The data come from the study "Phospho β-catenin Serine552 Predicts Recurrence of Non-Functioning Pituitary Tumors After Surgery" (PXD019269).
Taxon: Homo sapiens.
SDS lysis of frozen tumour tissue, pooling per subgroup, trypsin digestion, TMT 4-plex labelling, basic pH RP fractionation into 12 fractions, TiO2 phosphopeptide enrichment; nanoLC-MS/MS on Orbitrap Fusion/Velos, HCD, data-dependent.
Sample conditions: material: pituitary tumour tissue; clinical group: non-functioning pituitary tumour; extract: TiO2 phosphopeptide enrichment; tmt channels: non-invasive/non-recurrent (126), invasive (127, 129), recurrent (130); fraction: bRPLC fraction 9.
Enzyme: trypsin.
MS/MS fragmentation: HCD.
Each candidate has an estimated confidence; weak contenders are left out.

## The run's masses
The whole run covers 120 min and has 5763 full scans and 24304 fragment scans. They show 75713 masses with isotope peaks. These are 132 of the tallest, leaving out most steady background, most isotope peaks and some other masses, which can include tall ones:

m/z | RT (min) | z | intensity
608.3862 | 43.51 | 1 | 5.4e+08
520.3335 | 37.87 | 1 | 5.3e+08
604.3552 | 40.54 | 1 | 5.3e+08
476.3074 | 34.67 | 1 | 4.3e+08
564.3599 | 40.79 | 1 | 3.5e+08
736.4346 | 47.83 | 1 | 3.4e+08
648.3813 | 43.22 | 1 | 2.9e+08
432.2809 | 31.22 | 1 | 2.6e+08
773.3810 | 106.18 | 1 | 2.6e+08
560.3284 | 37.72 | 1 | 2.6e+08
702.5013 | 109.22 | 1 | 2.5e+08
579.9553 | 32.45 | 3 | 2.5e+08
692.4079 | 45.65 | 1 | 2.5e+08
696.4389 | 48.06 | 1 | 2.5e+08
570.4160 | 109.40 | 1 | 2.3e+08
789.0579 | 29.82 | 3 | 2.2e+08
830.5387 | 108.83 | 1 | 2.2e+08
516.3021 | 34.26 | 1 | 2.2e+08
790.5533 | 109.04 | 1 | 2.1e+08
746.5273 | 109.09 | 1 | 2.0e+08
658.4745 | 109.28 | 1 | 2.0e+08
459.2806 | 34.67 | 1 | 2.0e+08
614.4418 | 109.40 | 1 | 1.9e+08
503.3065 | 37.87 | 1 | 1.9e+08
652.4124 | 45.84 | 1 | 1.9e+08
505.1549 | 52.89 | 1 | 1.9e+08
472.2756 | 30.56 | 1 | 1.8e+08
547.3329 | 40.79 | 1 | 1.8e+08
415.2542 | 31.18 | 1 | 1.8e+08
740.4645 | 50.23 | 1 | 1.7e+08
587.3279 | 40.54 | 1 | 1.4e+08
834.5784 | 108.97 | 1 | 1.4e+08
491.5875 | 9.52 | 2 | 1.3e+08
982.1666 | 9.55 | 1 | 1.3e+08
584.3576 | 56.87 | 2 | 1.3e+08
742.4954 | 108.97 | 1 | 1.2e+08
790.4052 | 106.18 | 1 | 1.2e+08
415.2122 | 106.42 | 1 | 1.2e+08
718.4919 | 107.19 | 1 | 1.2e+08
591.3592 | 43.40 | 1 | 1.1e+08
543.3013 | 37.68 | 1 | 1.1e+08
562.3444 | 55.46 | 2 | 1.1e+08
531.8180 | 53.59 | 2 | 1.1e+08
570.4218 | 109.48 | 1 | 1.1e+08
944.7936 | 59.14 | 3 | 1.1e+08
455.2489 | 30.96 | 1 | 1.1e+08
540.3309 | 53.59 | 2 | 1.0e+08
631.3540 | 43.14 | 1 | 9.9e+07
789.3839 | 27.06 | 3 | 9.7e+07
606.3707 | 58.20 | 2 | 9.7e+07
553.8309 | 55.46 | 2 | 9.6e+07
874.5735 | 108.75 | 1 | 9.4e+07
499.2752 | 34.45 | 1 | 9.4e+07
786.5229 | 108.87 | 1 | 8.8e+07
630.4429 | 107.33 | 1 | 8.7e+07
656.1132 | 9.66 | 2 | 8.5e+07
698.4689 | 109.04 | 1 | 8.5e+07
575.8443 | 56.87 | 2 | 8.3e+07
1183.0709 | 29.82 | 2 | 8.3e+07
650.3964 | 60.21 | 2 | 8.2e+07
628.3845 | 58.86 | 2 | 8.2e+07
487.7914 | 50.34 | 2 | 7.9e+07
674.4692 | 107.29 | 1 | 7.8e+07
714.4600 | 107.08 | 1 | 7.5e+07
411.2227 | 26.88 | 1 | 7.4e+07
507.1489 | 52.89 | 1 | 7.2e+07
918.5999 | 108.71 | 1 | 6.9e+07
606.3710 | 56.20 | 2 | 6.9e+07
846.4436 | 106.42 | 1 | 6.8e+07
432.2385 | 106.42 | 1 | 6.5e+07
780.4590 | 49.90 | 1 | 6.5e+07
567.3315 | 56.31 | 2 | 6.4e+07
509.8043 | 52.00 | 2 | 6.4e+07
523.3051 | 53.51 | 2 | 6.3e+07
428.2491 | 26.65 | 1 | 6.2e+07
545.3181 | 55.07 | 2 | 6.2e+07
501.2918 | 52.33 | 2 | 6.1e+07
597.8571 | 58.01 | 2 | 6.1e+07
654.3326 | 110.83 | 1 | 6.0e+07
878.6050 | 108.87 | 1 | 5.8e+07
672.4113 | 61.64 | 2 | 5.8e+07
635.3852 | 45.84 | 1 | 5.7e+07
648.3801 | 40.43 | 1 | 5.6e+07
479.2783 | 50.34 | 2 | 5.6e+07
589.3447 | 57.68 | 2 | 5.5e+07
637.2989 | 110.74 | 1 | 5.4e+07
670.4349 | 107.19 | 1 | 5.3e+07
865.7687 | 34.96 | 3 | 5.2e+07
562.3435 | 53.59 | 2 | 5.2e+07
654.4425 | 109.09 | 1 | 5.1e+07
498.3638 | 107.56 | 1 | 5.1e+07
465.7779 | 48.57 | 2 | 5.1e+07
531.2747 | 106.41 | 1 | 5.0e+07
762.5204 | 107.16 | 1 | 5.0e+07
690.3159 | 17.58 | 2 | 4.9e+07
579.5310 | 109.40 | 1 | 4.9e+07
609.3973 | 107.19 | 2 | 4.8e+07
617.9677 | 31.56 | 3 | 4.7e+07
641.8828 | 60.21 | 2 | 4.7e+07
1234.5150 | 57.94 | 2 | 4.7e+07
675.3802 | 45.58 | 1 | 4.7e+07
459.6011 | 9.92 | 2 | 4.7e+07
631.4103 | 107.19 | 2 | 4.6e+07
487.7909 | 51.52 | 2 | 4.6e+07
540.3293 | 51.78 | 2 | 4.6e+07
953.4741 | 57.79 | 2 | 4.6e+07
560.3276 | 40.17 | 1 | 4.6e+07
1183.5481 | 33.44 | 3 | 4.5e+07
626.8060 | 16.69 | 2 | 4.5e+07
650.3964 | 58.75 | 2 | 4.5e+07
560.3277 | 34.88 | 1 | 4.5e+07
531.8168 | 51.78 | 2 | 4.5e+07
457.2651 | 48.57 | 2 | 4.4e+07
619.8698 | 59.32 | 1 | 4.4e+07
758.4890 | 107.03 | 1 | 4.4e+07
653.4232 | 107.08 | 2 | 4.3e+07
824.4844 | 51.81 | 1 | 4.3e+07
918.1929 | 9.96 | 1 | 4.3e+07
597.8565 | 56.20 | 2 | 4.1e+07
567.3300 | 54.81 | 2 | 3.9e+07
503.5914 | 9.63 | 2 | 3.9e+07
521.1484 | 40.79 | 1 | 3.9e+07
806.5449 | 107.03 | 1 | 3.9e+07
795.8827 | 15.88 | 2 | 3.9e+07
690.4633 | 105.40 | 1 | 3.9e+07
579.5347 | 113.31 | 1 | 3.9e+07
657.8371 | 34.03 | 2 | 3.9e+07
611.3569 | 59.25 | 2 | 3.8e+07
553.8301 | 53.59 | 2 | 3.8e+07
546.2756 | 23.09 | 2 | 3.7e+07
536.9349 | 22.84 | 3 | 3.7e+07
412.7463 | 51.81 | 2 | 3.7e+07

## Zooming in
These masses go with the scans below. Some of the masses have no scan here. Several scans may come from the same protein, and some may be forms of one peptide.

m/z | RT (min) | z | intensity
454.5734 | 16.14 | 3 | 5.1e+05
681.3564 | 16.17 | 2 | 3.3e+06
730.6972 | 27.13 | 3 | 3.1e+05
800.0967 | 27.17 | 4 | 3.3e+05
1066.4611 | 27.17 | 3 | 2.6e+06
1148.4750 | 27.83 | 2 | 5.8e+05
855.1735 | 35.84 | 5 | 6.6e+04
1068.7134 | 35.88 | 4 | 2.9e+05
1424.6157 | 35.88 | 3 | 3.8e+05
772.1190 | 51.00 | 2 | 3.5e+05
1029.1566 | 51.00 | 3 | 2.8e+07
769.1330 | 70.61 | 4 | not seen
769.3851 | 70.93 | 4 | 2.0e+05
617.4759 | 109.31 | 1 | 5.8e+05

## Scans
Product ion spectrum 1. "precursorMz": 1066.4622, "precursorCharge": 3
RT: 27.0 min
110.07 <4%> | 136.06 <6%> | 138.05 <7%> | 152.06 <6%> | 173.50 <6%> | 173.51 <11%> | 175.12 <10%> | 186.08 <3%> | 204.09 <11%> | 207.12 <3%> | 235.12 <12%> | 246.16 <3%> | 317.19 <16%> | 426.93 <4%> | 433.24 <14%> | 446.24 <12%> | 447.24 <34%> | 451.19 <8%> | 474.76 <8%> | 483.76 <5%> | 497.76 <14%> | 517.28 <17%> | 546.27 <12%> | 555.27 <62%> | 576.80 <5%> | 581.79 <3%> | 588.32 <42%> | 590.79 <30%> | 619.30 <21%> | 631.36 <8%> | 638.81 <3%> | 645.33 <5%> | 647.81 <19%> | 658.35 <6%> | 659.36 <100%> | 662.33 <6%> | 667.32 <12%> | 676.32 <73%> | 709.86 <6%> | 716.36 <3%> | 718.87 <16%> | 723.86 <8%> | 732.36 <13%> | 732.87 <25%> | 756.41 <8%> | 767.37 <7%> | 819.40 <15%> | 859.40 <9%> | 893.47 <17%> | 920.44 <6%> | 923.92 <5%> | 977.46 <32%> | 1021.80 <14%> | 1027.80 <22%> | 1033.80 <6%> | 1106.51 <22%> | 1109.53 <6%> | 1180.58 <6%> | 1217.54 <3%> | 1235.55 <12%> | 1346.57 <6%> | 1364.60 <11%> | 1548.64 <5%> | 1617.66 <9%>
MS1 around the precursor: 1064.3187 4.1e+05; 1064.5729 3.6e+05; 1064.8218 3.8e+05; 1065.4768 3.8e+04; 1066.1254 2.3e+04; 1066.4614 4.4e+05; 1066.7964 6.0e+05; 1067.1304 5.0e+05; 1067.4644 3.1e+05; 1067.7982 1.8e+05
Ion assignments:
b5	659.36
b13(2+)	676.32
b9(2+)	555.27
b4	588.32
b7(2+)	447.24
y10	977.46
b10(2+)	590.79
b14(2+)	732.87
y11	1106.51
b11(2+)	619.30
b12(2+)	647.81
b7	893.47
b3	517.28
y3	317.19
y8	819.40
b8(2+)	497.76
y7	732.36
b2	446.24
b13-H2O(2+)	667.32
internal PH	235.12
b9-H2O(2+)	546.27
y12	1235.55
y13	1364.60
y1	175.12
b14-H2O(2+)	723.86
b6	756.41
a5	631.36
internal PHTD	451.19
b15-H3PO4(2+)	767.37
b9	1109.53
y13-H2O	1346.57
b10	1180.58
parent-H3PO4(3+)	1033.80
y9	920.44
y6	645.33
y15-H2O	1548.64
immonium H	110.07
y12-H2O	1217.54
y2	246.16
b12-H2O(2+)	638.81
b10-H2O(2+)	581.79
internal PH-CO	207.12
Best hit: (+229.16)-SEAAAPHTDAGGGLS(+79.97)SDEEEGTSSQAEAAR (confidence 55%); or (+229.16)-SEAAAPHTDAGGGLSS(+79.97)DEEEGTSSQAEAAR (confidence 40%)
Source protein: DNA repair protein complementing XP-C cells (XPC, Q01831)

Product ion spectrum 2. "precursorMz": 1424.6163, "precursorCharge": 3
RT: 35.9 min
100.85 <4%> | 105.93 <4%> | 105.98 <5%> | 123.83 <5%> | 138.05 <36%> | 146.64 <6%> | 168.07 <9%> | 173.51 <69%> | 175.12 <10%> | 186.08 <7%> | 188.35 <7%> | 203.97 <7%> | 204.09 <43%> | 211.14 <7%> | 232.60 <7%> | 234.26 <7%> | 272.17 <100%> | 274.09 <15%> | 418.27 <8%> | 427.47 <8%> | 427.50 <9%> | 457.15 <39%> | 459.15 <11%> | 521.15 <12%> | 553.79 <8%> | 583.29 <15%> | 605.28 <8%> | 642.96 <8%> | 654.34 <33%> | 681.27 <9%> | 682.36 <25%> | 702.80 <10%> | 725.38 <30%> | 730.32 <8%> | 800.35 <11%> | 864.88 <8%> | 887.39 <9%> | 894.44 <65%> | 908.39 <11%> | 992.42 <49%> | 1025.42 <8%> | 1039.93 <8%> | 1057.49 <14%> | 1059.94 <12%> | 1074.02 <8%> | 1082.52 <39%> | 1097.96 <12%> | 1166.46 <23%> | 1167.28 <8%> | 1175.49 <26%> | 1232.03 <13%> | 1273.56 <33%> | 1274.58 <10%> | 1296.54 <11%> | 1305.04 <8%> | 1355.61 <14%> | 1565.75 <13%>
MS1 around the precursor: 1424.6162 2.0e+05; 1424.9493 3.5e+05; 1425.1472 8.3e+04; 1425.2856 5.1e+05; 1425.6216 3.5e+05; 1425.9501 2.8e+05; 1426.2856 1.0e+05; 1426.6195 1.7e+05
Ion assignments:
y2	272.17
y8-H3PO4	894.44
y8	992.42
y10-H3PO4	1082.52
b10	1273.56
b4	654.34
b5	725.38
b22-H2O(2+)	1175.49
y6-H3PO4	682.36
y5-H3PO4	583.29
y13-H3PO4	1355.61
b8	1057.49
b23-H2O(2+)	1232.03
y15-H3PO4	1565.75
b19-H2O(2+)	1059.94
b16-H2O(2+)	908.39
b14-H2O(2+)	800.35
b24-NH3(2+)	1296.54
y1	175.12
y5	681.27
y16-H2O(2+)	887.39
b12(2+)	730.32
b18(2+)	1025.42
b24(2+)	1305.04
b15-H2O(2+)	864.88
internal PL	211.14
Best hit: (+229.16)-EGTHATC(+57.02)ASEEGGTESSESGSSLQPLSADSTPDVNQS(+79.97)PR (confidence 90%)
Source protein: MAP kinase-activating death domain protein (MADD, Q8WXG6)

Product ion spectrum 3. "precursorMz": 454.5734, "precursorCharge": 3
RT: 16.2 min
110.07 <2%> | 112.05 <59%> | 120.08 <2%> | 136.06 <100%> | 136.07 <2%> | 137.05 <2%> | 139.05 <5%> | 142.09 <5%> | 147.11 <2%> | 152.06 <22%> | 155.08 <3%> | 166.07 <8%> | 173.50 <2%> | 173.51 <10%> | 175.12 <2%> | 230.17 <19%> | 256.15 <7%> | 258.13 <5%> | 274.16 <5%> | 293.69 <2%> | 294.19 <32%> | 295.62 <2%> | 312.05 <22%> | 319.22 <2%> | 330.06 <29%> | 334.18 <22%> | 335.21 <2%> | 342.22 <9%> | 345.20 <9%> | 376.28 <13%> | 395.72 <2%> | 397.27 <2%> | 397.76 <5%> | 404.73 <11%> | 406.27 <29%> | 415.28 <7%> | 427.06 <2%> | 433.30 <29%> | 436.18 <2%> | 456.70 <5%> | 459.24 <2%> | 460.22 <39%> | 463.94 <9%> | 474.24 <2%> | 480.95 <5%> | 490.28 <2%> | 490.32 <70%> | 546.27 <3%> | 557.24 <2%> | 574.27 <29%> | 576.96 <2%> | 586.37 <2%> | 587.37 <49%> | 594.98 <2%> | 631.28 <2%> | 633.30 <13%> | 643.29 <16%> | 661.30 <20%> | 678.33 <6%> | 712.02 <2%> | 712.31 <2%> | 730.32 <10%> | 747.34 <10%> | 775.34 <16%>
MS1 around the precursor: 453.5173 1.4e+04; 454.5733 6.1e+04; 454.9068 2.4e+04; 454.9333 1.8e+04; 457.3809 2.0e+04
Ion assignments:
y3	490.32
y4	587.37
b2	460.22
y4(2+)	294.19
b3	574.27
y2	433.30
b4	661.30
intact tag	230.17
b5	775.34
b4-H2O	643.29
y1	376.28
a4	633.30
a5	747.34
b1	345.20
a3	546.27
internal PG	155.08
b3-NH3	557.24
Best hit: (+229.16)-DDNSNPGGK(+229.16) (confidence 99%)
Source protein: Secretogranin-3 (SCG3, Q8WXD2)

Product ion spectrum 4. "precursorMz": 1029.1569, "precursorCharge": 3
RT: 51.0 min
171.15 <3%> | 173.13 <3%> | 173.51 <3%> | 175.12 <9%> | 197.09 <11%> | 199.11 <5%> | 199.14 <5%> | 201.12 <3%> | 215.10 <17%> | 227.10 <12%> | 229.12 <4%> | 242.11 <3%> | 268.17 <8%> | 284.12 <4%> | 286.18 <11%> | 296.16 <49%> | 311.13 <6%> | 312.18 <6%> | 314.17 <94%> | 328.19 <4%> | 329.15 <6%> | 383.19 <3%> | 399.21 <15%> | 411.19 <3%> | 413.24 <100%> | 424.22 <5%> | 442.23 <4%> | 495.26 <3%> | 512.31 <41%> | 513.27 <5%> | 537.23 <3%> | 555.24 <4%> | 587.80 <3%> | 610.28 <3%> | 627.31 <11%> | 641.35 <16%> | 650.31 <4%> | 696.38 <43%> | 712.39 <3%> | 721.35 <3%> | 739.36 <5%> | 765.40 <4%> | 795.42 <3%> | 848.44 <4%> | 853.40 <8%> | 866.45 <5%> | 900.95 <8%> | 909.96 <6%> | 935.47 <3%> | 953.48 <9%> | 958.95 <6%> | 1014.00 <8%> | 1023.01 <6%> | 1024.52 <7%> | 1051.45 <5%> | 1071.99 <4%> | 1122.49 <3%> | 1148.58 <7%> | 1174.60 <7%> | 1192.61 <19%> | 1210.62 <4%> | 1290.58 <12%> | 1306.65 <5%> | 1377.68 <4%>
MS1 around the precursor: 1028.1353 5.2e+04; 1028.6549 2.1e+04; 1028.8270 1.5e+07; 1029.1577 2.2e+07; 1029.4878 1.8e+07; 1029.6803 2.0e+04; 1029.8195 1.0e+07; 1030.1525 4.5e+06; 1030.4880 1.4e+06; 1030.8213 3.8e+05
Ion assignments:
y6	696.38
y1	175.12
y16-NH3(2+)	853.40
y10	1174.60
y10(2+)	587.80
Best hit: (+229.16)-ASSPNSTVSN(+0.98)TSTEGFGGIMSFASSLYR (confidence 20%); or (+229.16)-HTSHNK(+229.16)NDHLQEEDHSGWYHR (confidence 15%); or (+229.16)-ASSPN(+0.98)STVSNTSTEGFGGIMSFASSLYR (confidence 10%)
Source protein: MAP kinase-activating death domain protein (MADD, Q8WXG6), if the peptide is right

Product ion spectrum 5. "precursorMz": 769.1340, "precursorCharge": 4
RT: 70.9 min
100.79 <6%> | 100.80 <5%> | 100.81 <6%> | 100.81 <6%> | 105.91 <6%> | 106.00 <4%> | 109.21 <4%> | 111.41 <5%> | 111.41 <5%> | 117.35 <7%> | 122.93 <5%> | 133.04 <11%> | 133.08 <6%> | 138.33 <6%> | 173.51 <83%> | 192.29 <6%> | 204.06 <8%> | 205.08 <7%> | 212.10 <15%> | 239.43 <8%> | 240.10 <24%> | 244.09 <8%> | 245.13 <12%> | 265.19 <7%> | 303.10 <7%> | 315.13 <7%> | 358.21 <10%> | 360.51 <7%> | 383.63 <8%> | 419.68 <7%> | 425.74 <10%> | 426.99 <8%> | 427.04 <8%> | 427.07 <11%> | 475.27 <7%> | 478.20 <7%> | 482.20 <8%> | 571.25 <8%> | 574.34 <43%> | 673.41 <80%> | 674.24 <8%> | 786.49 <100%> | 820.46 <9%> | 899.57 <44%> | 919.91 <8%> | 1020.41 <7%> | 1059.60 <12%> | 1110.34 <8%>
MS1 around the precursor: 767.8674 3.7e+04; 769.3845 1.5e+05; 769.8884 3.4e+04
Ion assignments:
b6	786.49
b5	673.41
b7	899.57
b4	574.34
internal PN	212.10
internal PF	245.13
b8	1059.60
immonium C(cam)	133.04
internal PFI	358.21
internal PQDGM(+15.99)E	674.24
internal QD	244.09
y5-H2O	571.25
b3	475.27
y2	205.08
y3-H2O	315.13
Best hit: (+229.16)-GTSVVLIC(+57.02)PQDGM(+15.99)EAIPNPFIQQQDA (confidence 50%); or (+229.16)-GTSVVLIC(+57.02)P(+15.99)QDGMEAIPNPFIQQQDA (confidence 10%); or (+229.16)-GTSVVLIC(+57.02)PQDGMEAIPNP(+15.99)FIQQQDA (confidence 10%); or (+229.16)-GTSVVLIC(+57.02)PQDGMEAIP(+15.99)NPFIQQQDA (confidence 10%)
Source protein: U6 snRNA-associated Sm-like protein LSm7 (LSM7, Q9UK45)

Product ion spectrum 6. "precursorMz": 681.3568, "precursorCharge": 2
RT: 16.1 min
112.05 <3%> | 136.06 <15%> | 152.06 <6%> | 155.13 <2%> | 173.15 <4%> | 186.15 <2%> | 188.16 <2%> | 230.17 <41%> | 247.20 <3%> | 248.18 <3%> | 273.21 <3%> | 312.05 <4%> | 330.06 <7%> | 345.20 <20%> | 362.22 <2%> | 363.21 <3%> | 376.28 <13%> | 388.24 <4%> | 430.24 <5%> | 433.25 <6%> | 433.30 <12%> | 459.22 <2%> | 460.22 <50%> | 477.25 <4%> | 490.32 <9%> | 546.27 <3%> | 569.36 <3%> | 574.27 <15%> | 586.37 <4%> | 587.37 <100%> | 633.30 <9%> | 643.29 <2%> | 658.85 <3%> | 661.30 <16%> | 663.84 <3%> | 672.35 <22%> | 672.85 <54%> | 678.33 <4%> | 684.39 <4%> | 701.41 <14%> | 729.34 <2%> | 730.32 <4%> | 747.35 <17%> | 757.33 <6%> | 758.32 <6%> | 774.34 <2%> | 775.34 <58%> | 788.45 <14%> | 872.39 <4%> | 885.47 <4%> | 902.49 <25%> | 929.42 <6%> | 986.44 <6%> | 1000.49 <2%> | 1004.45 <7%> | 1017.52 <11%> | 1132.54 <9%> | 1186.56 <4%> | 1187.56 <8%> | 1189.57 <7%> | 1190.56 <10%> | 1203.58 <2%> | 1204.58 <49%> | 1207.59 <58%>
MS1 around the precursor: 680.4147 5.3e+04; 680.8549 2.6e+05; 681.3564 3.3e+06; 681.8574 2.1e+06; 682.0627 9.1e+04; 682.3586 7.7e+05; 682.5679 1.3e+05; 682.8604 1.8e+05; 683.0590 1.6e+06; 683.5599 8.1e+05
Same neutral mass as scan 3, in a different charge state and at about the same time. The peaks in common include scan 3's b2, b3, b4, b5, y1, y2, y3 and y4.
Ion assignments:
y4	587.37
b5	775.34
parent-NH3(2+)	672.85
b2	460.22
intact tag	230.17
y7	902.49
parent-H2O(2+)	672.35
b1	345.20
a5	747.35
b4	661.30
b3	574.27
y5	701.41
y6	788.45
y1	376.28
y2	433.30
y8	1017.52
y3	490.32
a4	633.30
b8	986.44
b5-H2O	757.33
b7	929.42
b5-NH3	758.32
y7-NH3	885.47
y5-NH3	684.39
b6	872.39
y4-H2O	569.36
a3	546.27
b4-H2O	643.29
y8-NH3	1000.49
Best hit: (+229.16)-DDNSNPGGK(+229.16) (confidence 99%)
Source protein: Secretogranin-3 (SCG3, Q8WXD2)

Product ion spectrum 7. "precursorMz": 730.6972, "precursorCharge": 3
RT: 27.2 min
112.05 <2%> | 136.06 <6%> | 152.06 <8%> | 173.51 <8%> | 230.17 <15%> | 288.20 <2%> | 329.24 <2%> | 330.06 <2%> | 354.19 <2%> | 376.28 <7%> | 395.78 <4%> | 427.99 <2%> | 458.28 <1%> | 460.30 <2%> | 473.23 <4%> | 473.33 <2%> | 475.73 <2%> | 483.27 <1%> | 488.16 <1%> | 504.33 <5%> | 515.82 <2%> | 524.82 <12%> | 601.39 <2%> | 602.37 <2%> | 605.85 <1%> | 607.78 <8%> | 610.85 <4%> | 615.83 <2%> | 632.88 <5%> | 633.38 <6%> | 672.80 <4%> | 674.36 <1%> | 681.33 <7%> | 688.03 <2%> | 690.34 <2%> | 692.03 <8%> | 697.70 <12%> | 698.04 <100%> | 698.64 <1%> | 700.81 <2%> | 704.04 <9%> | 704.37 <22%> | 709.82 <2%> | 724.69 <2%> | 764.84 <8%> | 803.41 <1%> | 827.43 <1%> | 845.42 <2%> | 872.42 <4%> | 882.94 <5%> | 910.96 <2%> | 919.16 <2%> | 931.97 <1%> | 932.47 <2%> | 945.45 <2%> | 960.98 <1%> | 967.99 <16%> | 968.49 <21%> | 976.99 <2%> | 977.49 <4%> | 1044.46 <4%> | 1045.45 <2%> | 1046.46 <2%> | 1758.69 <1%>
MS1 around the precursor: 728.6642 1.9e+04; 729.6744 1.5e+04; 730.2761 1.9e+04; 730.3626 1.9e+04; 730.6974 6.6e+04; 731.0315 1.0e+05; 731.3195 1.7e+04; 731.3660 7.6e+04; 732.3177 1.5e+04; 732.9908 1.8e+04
Ion assignments:
parent-H3PO4(3+)	698.04
intact tag	230.17
y5(2+)	524.82
y1	376.28
b8-H3PO4	1044.46
y7(2+)	610.85
b6-H3PO4	872.42
y3(2+)	395.78
y4(2+)	460.30
parent-H2O(3+)	724.69
b1	329.24
y5-H2O(2+)	515.82
b2	458.28
b4	674.36
b5	803.41
Best hit: (+229.16)-VESEES(+79.97)GDEEGK(+229.16)K(+229.16) (confidence 99%)
Source protein: Protein phosphatase 1 regulatory subunit 7 (PPP1R7, Q15435)

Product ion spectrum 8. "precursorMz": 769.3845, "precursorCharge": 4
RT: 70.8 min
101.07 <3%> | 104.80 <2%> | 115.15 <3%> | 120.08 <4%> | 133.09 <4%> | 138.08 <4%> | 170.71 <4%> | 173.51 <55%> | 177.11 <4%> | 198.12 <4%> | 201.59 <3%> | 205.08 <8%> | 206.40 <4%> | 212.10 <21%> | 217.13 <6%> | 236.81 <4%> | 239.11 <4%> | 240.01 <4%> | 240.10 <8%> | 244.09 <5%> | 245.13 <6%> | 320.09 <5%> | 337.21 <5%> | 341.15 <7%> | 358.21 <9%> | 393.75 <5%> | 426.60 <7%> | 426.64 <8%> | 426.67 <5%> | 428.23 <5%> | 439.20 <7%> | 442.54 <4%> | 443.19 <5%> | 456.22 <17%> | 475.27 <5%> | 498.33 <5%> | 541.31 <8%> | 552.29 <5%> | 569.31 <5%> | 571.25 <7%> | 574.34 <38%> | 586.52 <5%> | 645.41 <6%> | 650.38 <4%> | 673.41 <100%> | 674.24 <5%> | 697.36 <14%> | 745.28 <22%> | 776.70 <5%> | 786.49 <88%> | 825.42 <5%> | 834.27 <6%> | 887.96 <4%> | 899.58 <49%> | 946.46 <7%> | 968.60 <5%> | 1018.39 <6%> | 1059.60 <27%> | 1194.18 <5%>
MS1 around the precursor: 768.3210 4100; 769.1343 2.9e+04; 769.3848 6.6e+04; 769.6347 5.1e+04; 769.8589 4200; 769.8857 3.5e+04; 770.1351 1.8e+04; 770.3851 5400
Ion assignments:
b5	673.41
b6	786.49
b7	899.58
b4	574.34
b8	1059.60
internal PN	212.10
internal PNPF	456.22
internal PNPFIQ	697.36
internal PFI	358.21
y2	205.08
internal PQD	341.15
y5-H2O	571.25
y8	946.46
internal PF	245.13
a5	645.41
internal PF-CO	217.13
internal PQDGM(+15.99)E	674.24
internal PNPFI	569.31
internal DGM(+15.99)	320.09
internal QD	244.09
y4-H2O	443.19
b3	475.27
immonium F	120.08
immonium Q	101.07
Best hit: (+229.16)-GTSVVLIC(+57.02)PQDGM(+15.99)EAIPNPFIQQQDA picked at isotope +1 (confidence 60%); or (+229.16)-GTSVVLIC(+57.02)P(+15.99)QDGMEAIPNPFIQQQDA picked at isotope +1 (confidence 15%); or (+229.16)-GTSVVLIC(+57.02)PQDGMEAIP(+15.99)NPFIQQQDA picked at isotope +1 (confidence 10%)
Source protein: U6 snRNA-associated Sm-like protein LSm7 (LSM7, Q9UK45)

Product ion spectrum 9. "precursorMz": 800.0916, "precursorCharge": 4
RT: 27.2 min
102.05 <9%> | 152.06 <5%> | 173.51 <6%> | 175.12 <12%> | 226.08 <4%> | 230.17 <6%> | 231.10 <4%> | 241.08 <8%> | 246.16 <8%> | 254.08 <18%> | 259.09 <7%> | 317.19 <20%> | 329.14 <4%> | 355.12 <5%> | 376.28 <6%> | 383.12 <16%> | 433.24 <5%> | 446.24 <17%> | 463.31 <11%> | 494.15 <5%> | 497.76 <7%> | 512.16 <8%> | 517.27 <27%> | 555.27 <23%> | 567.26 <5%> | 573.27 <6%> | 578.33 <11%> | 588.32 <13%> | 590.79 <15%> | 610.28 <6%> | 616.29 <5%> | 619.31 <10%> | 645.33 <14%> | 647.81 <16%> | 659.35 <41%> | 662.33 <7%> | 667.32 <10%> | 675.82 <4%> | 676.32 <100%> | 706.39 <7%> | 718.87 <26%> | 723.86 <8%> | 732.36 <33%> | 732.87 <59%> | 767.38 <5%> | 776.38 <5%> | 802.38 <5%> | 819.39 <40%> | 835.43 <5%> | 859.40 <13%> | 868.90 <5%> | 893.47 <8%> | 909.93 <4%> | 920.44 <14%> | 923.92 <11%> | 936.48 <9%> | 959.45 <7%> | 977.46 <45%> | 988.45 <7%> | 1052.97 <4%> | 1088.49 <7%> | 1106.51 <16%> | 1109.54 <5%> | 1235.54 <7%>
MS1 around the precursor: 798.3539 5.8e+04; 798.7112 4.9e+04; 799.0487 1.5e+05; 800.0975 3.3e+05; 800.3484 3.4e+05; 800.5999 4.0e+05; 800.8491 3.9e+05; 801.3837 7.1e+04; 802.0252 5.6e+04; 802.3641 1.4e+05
Ion assignments:
b13(2+)	676.32
b14(2+)	732.87
y10	977.46
b5	659.35
y8	819.39
y7	732.36
b9(2+)	555.27
y3	317.19
y4	446.24
y11	1106.51
b12(2+)	647.81
b10(2+)	590.79
y9	920.44
y6	645.33
b4	588.32
y1	175.12
b11(2+)	619.31
b13-H2O(2+)	667.32
immonium E	102.05
internal EE-H2O	241.08
y2	246.16
b14-H2O(2+)	723.86
b7	893.47
y11-H2O	1088.49
b8(2+)	497.76
y12	1235.54
y10-H2O	959.45
internal EE	259.09
intact tag	230.17
b15-H2O(2+)	767.38
b15(2+)	776.38
b9	1109.54
internal QAE	329.14
internal EE-CO	231.10
Best hit: (+229.16)-SEAAAPHTDAGGGLSS(+79.97)DEEEGTSSQAEAAR (confidence 55%); or (+229.16)-SEAAAPHTDAGGGLS(+79.97)SDEEEGTSSQAEAAR (confidence 35%)
Source protein: DNA repair protein complementing XP-C cells (XPC, Q01831)

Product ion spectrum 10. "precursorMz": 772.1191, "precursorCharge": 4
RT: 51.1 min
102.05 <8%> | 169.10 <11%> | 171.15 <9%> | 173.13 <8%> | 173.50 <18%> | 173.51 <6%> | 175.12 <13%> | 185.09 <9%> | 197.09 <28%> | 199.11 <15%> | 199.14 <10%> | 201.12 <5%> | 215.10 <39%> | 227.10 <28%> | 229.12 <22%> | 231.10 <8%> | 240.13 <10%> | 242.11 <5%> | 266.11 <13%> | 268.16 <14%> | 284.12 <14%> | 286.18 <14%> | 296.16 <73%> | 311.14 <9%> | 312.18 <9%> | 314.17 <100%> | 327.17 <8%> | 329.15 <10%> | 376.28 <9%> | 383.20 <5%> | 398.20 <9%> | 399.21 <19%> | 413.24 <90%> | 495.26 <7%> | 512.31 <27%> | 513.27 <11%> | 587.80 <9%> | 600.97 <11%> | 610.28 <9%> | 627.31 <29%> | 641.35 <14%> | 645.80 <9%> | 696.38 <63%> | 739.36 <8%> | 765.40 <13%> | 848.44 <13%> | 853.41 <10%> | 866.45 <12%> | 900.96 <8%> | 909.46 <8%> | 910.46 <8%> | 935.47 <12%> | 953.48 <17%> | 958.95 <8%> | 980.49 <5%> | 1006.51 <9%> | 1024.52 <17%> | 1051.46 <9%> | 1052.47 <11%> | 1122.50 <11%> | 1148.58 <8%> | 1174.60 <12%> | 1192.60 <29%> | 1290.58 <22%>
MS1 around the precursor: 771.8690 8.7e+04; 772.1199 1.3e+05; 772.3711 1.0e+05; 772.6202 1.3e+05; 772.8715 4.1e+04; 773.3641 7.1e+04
Ion assignments:
y1	175.12
immonium E	102.05
Best hit: (+229.16)-YRNRSPSDSDMEDYSPPPSLSEVAR picked at isotope +1 (confidence 15%); or (+229.16)-ASSPNSTVSN(+0.98)TSTEGFGGIMSFASSLYR (confidence 15%); or (+229.16)-ASSPN(+0.98)STVSNTSTEGFGGIMSFASSLYR (confidence 10%)

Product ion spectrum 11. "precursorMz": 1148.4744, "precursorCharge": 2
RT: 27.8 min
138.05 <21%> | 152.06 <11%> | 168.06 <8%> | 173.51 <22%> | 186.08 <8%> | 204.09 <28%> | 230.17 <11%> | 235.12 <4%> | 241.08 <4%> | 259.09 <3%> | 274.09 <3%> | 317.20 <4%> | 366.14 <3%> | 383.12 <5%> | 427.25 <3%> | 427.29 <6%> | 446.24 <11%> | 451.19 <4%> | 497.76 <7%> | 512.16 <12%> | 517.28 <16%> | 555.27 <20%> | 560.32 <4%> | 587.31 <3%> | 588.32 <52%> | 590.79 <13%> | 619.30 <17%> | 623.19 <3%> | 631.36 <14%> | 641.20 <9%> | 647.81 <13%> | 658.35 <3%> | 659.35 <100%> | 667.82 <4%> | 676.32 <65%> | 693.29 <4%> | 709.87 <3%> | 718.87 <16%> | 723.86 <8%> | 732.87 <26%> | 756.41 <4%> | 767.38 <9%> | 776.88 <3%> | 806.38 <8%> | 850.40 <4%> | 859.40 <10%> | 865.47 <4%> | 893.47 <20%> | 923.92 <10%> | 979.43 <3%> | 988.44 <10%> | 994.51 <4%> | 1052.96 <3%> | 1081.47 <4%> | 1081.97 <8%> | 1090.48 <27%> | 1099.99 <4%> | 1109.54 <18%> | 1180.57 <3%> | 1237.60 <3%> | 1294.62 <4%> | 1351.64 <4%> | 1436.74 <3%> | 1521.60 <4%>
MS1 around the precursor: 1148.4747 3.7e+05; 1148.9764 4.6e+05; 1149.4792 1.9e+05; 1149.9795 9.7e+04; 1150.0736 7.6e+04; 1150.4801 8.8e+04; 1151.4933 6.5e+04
Ion assignments:
b5	659.35
b13(2+)	676.32
b4	588.32
b14(2+)	732.87
b7	893.47
b9	1109.54
b11(2+)	619.30
b3	517.28
a5	631.36
b12(2+)	647.81
b10(2+)	590.79
b2	446.24
intact tag	230.17
b15-H3PO4(2+)	767.38
b14-H2O(2+)	723.86
b6	756.41
internal PHTD	451.19
internal EE-H2O	241.08
b8	994.51
a4	560.32
b12	1294.62
b13	1351.64
a7	865.47
b1	317.20
internal PH	235.12
b10	1180.57
internal EE	259.09
b11	1237.60
Best hit: (+229.16)-SEAAAPHTDAGGGLS(+79.97)SDEEEG (confidence 80%); or (+229.16)-SEAAAPHTDAGGGLSS(+79.97)DEEEG (confidence 20%)
Source protein: DNA repair protein complementing XP-C cells (XPC, Q01831)

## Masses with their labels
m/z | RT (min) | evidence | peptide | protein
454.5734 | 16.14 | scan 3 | (+229.16)-DDNSNPGGK(+229.16) | SCG3
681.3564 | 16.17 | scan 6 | (+229.16)-DDNSNPGGK(+229.16) | SCG3
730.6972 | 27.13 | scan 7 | (+229.16)-VESEES(+79.97)GDEEGK(+229.16)K(+229.16) | PPP1R7
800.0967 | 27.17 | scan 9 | (+229.16)-SEAAAPHTDAGGGLSS(+79.97)DEEEGTSSQAEAAR (site uncertain) | XPC
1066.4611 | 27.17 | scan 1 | (+229.16)-SEAAAPHTDAGGGLS(+79.97)SDEEEGTSSQAEAAR (site uncertain) | XPC
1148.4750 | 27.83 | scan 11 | (+229.16)-SEAAAPHTDAGGGLS(+79.97)SDEEEG (site uncertain) | XPC
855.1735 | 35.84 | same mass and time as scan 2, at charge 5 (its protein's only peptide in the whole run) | (+229.16)-EGTHATC(+57.02)ASEEGGTESSESGSSLQPLSADSTPDVNQS(+79.97)PR | MADD (rests on one peptide)
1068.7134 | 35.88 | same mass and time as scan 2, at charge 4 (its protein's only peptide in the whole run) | (+229.16)-EGTHATC(+57.02)ASEEGGTESSESGSSLQPLSADSTPDVNQS(+79.97)PR | MADD (rests on one peptide)
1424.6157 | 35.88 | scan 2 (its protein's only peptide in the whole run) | (+229.16)-EGTHATC(+57.02)ASEEGGTESSESGSSLQPLSADSTPDVNQS(+79.97)PR | MADD (rests on one peptide)
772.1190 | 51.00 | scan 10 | (+229.16)-YRNRSPSDSDMEDYSPPPSLSEVAR picked at isotope +1 (only a guess) | -
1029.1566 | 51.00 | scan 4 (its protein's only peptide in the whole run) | (+229.16)-ASSPNSTVSN(+0.98)TSTEGFGGIMSFASSLYR (only a guess) | MADD, if the peptide is right (rests on one peptide)
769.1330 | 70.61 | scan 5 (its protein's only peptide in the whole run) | (+229.16)-GTSVVLIC(+57.02)PQDGM(+15.99)EAIPNPFIQQQDA (site uncertain) | LSM7 (rests on one peptide)
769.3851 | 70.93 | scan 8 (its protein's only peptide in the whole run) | (+229.16)-GTSVVLIC(+57.02)PQDGM(+15.99)EAIPNPFIQQQDA picked at isotope +1 (site uncertain) | LSM7 (rests on one peptide)
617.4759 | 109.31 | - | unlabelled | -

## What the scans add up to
- Scans 1, 9 and 11: 2 peptides of DNA repair protein complementing XP-C cells (XPC, Q01831). These scans cover residues 869-898 of its 940 residues.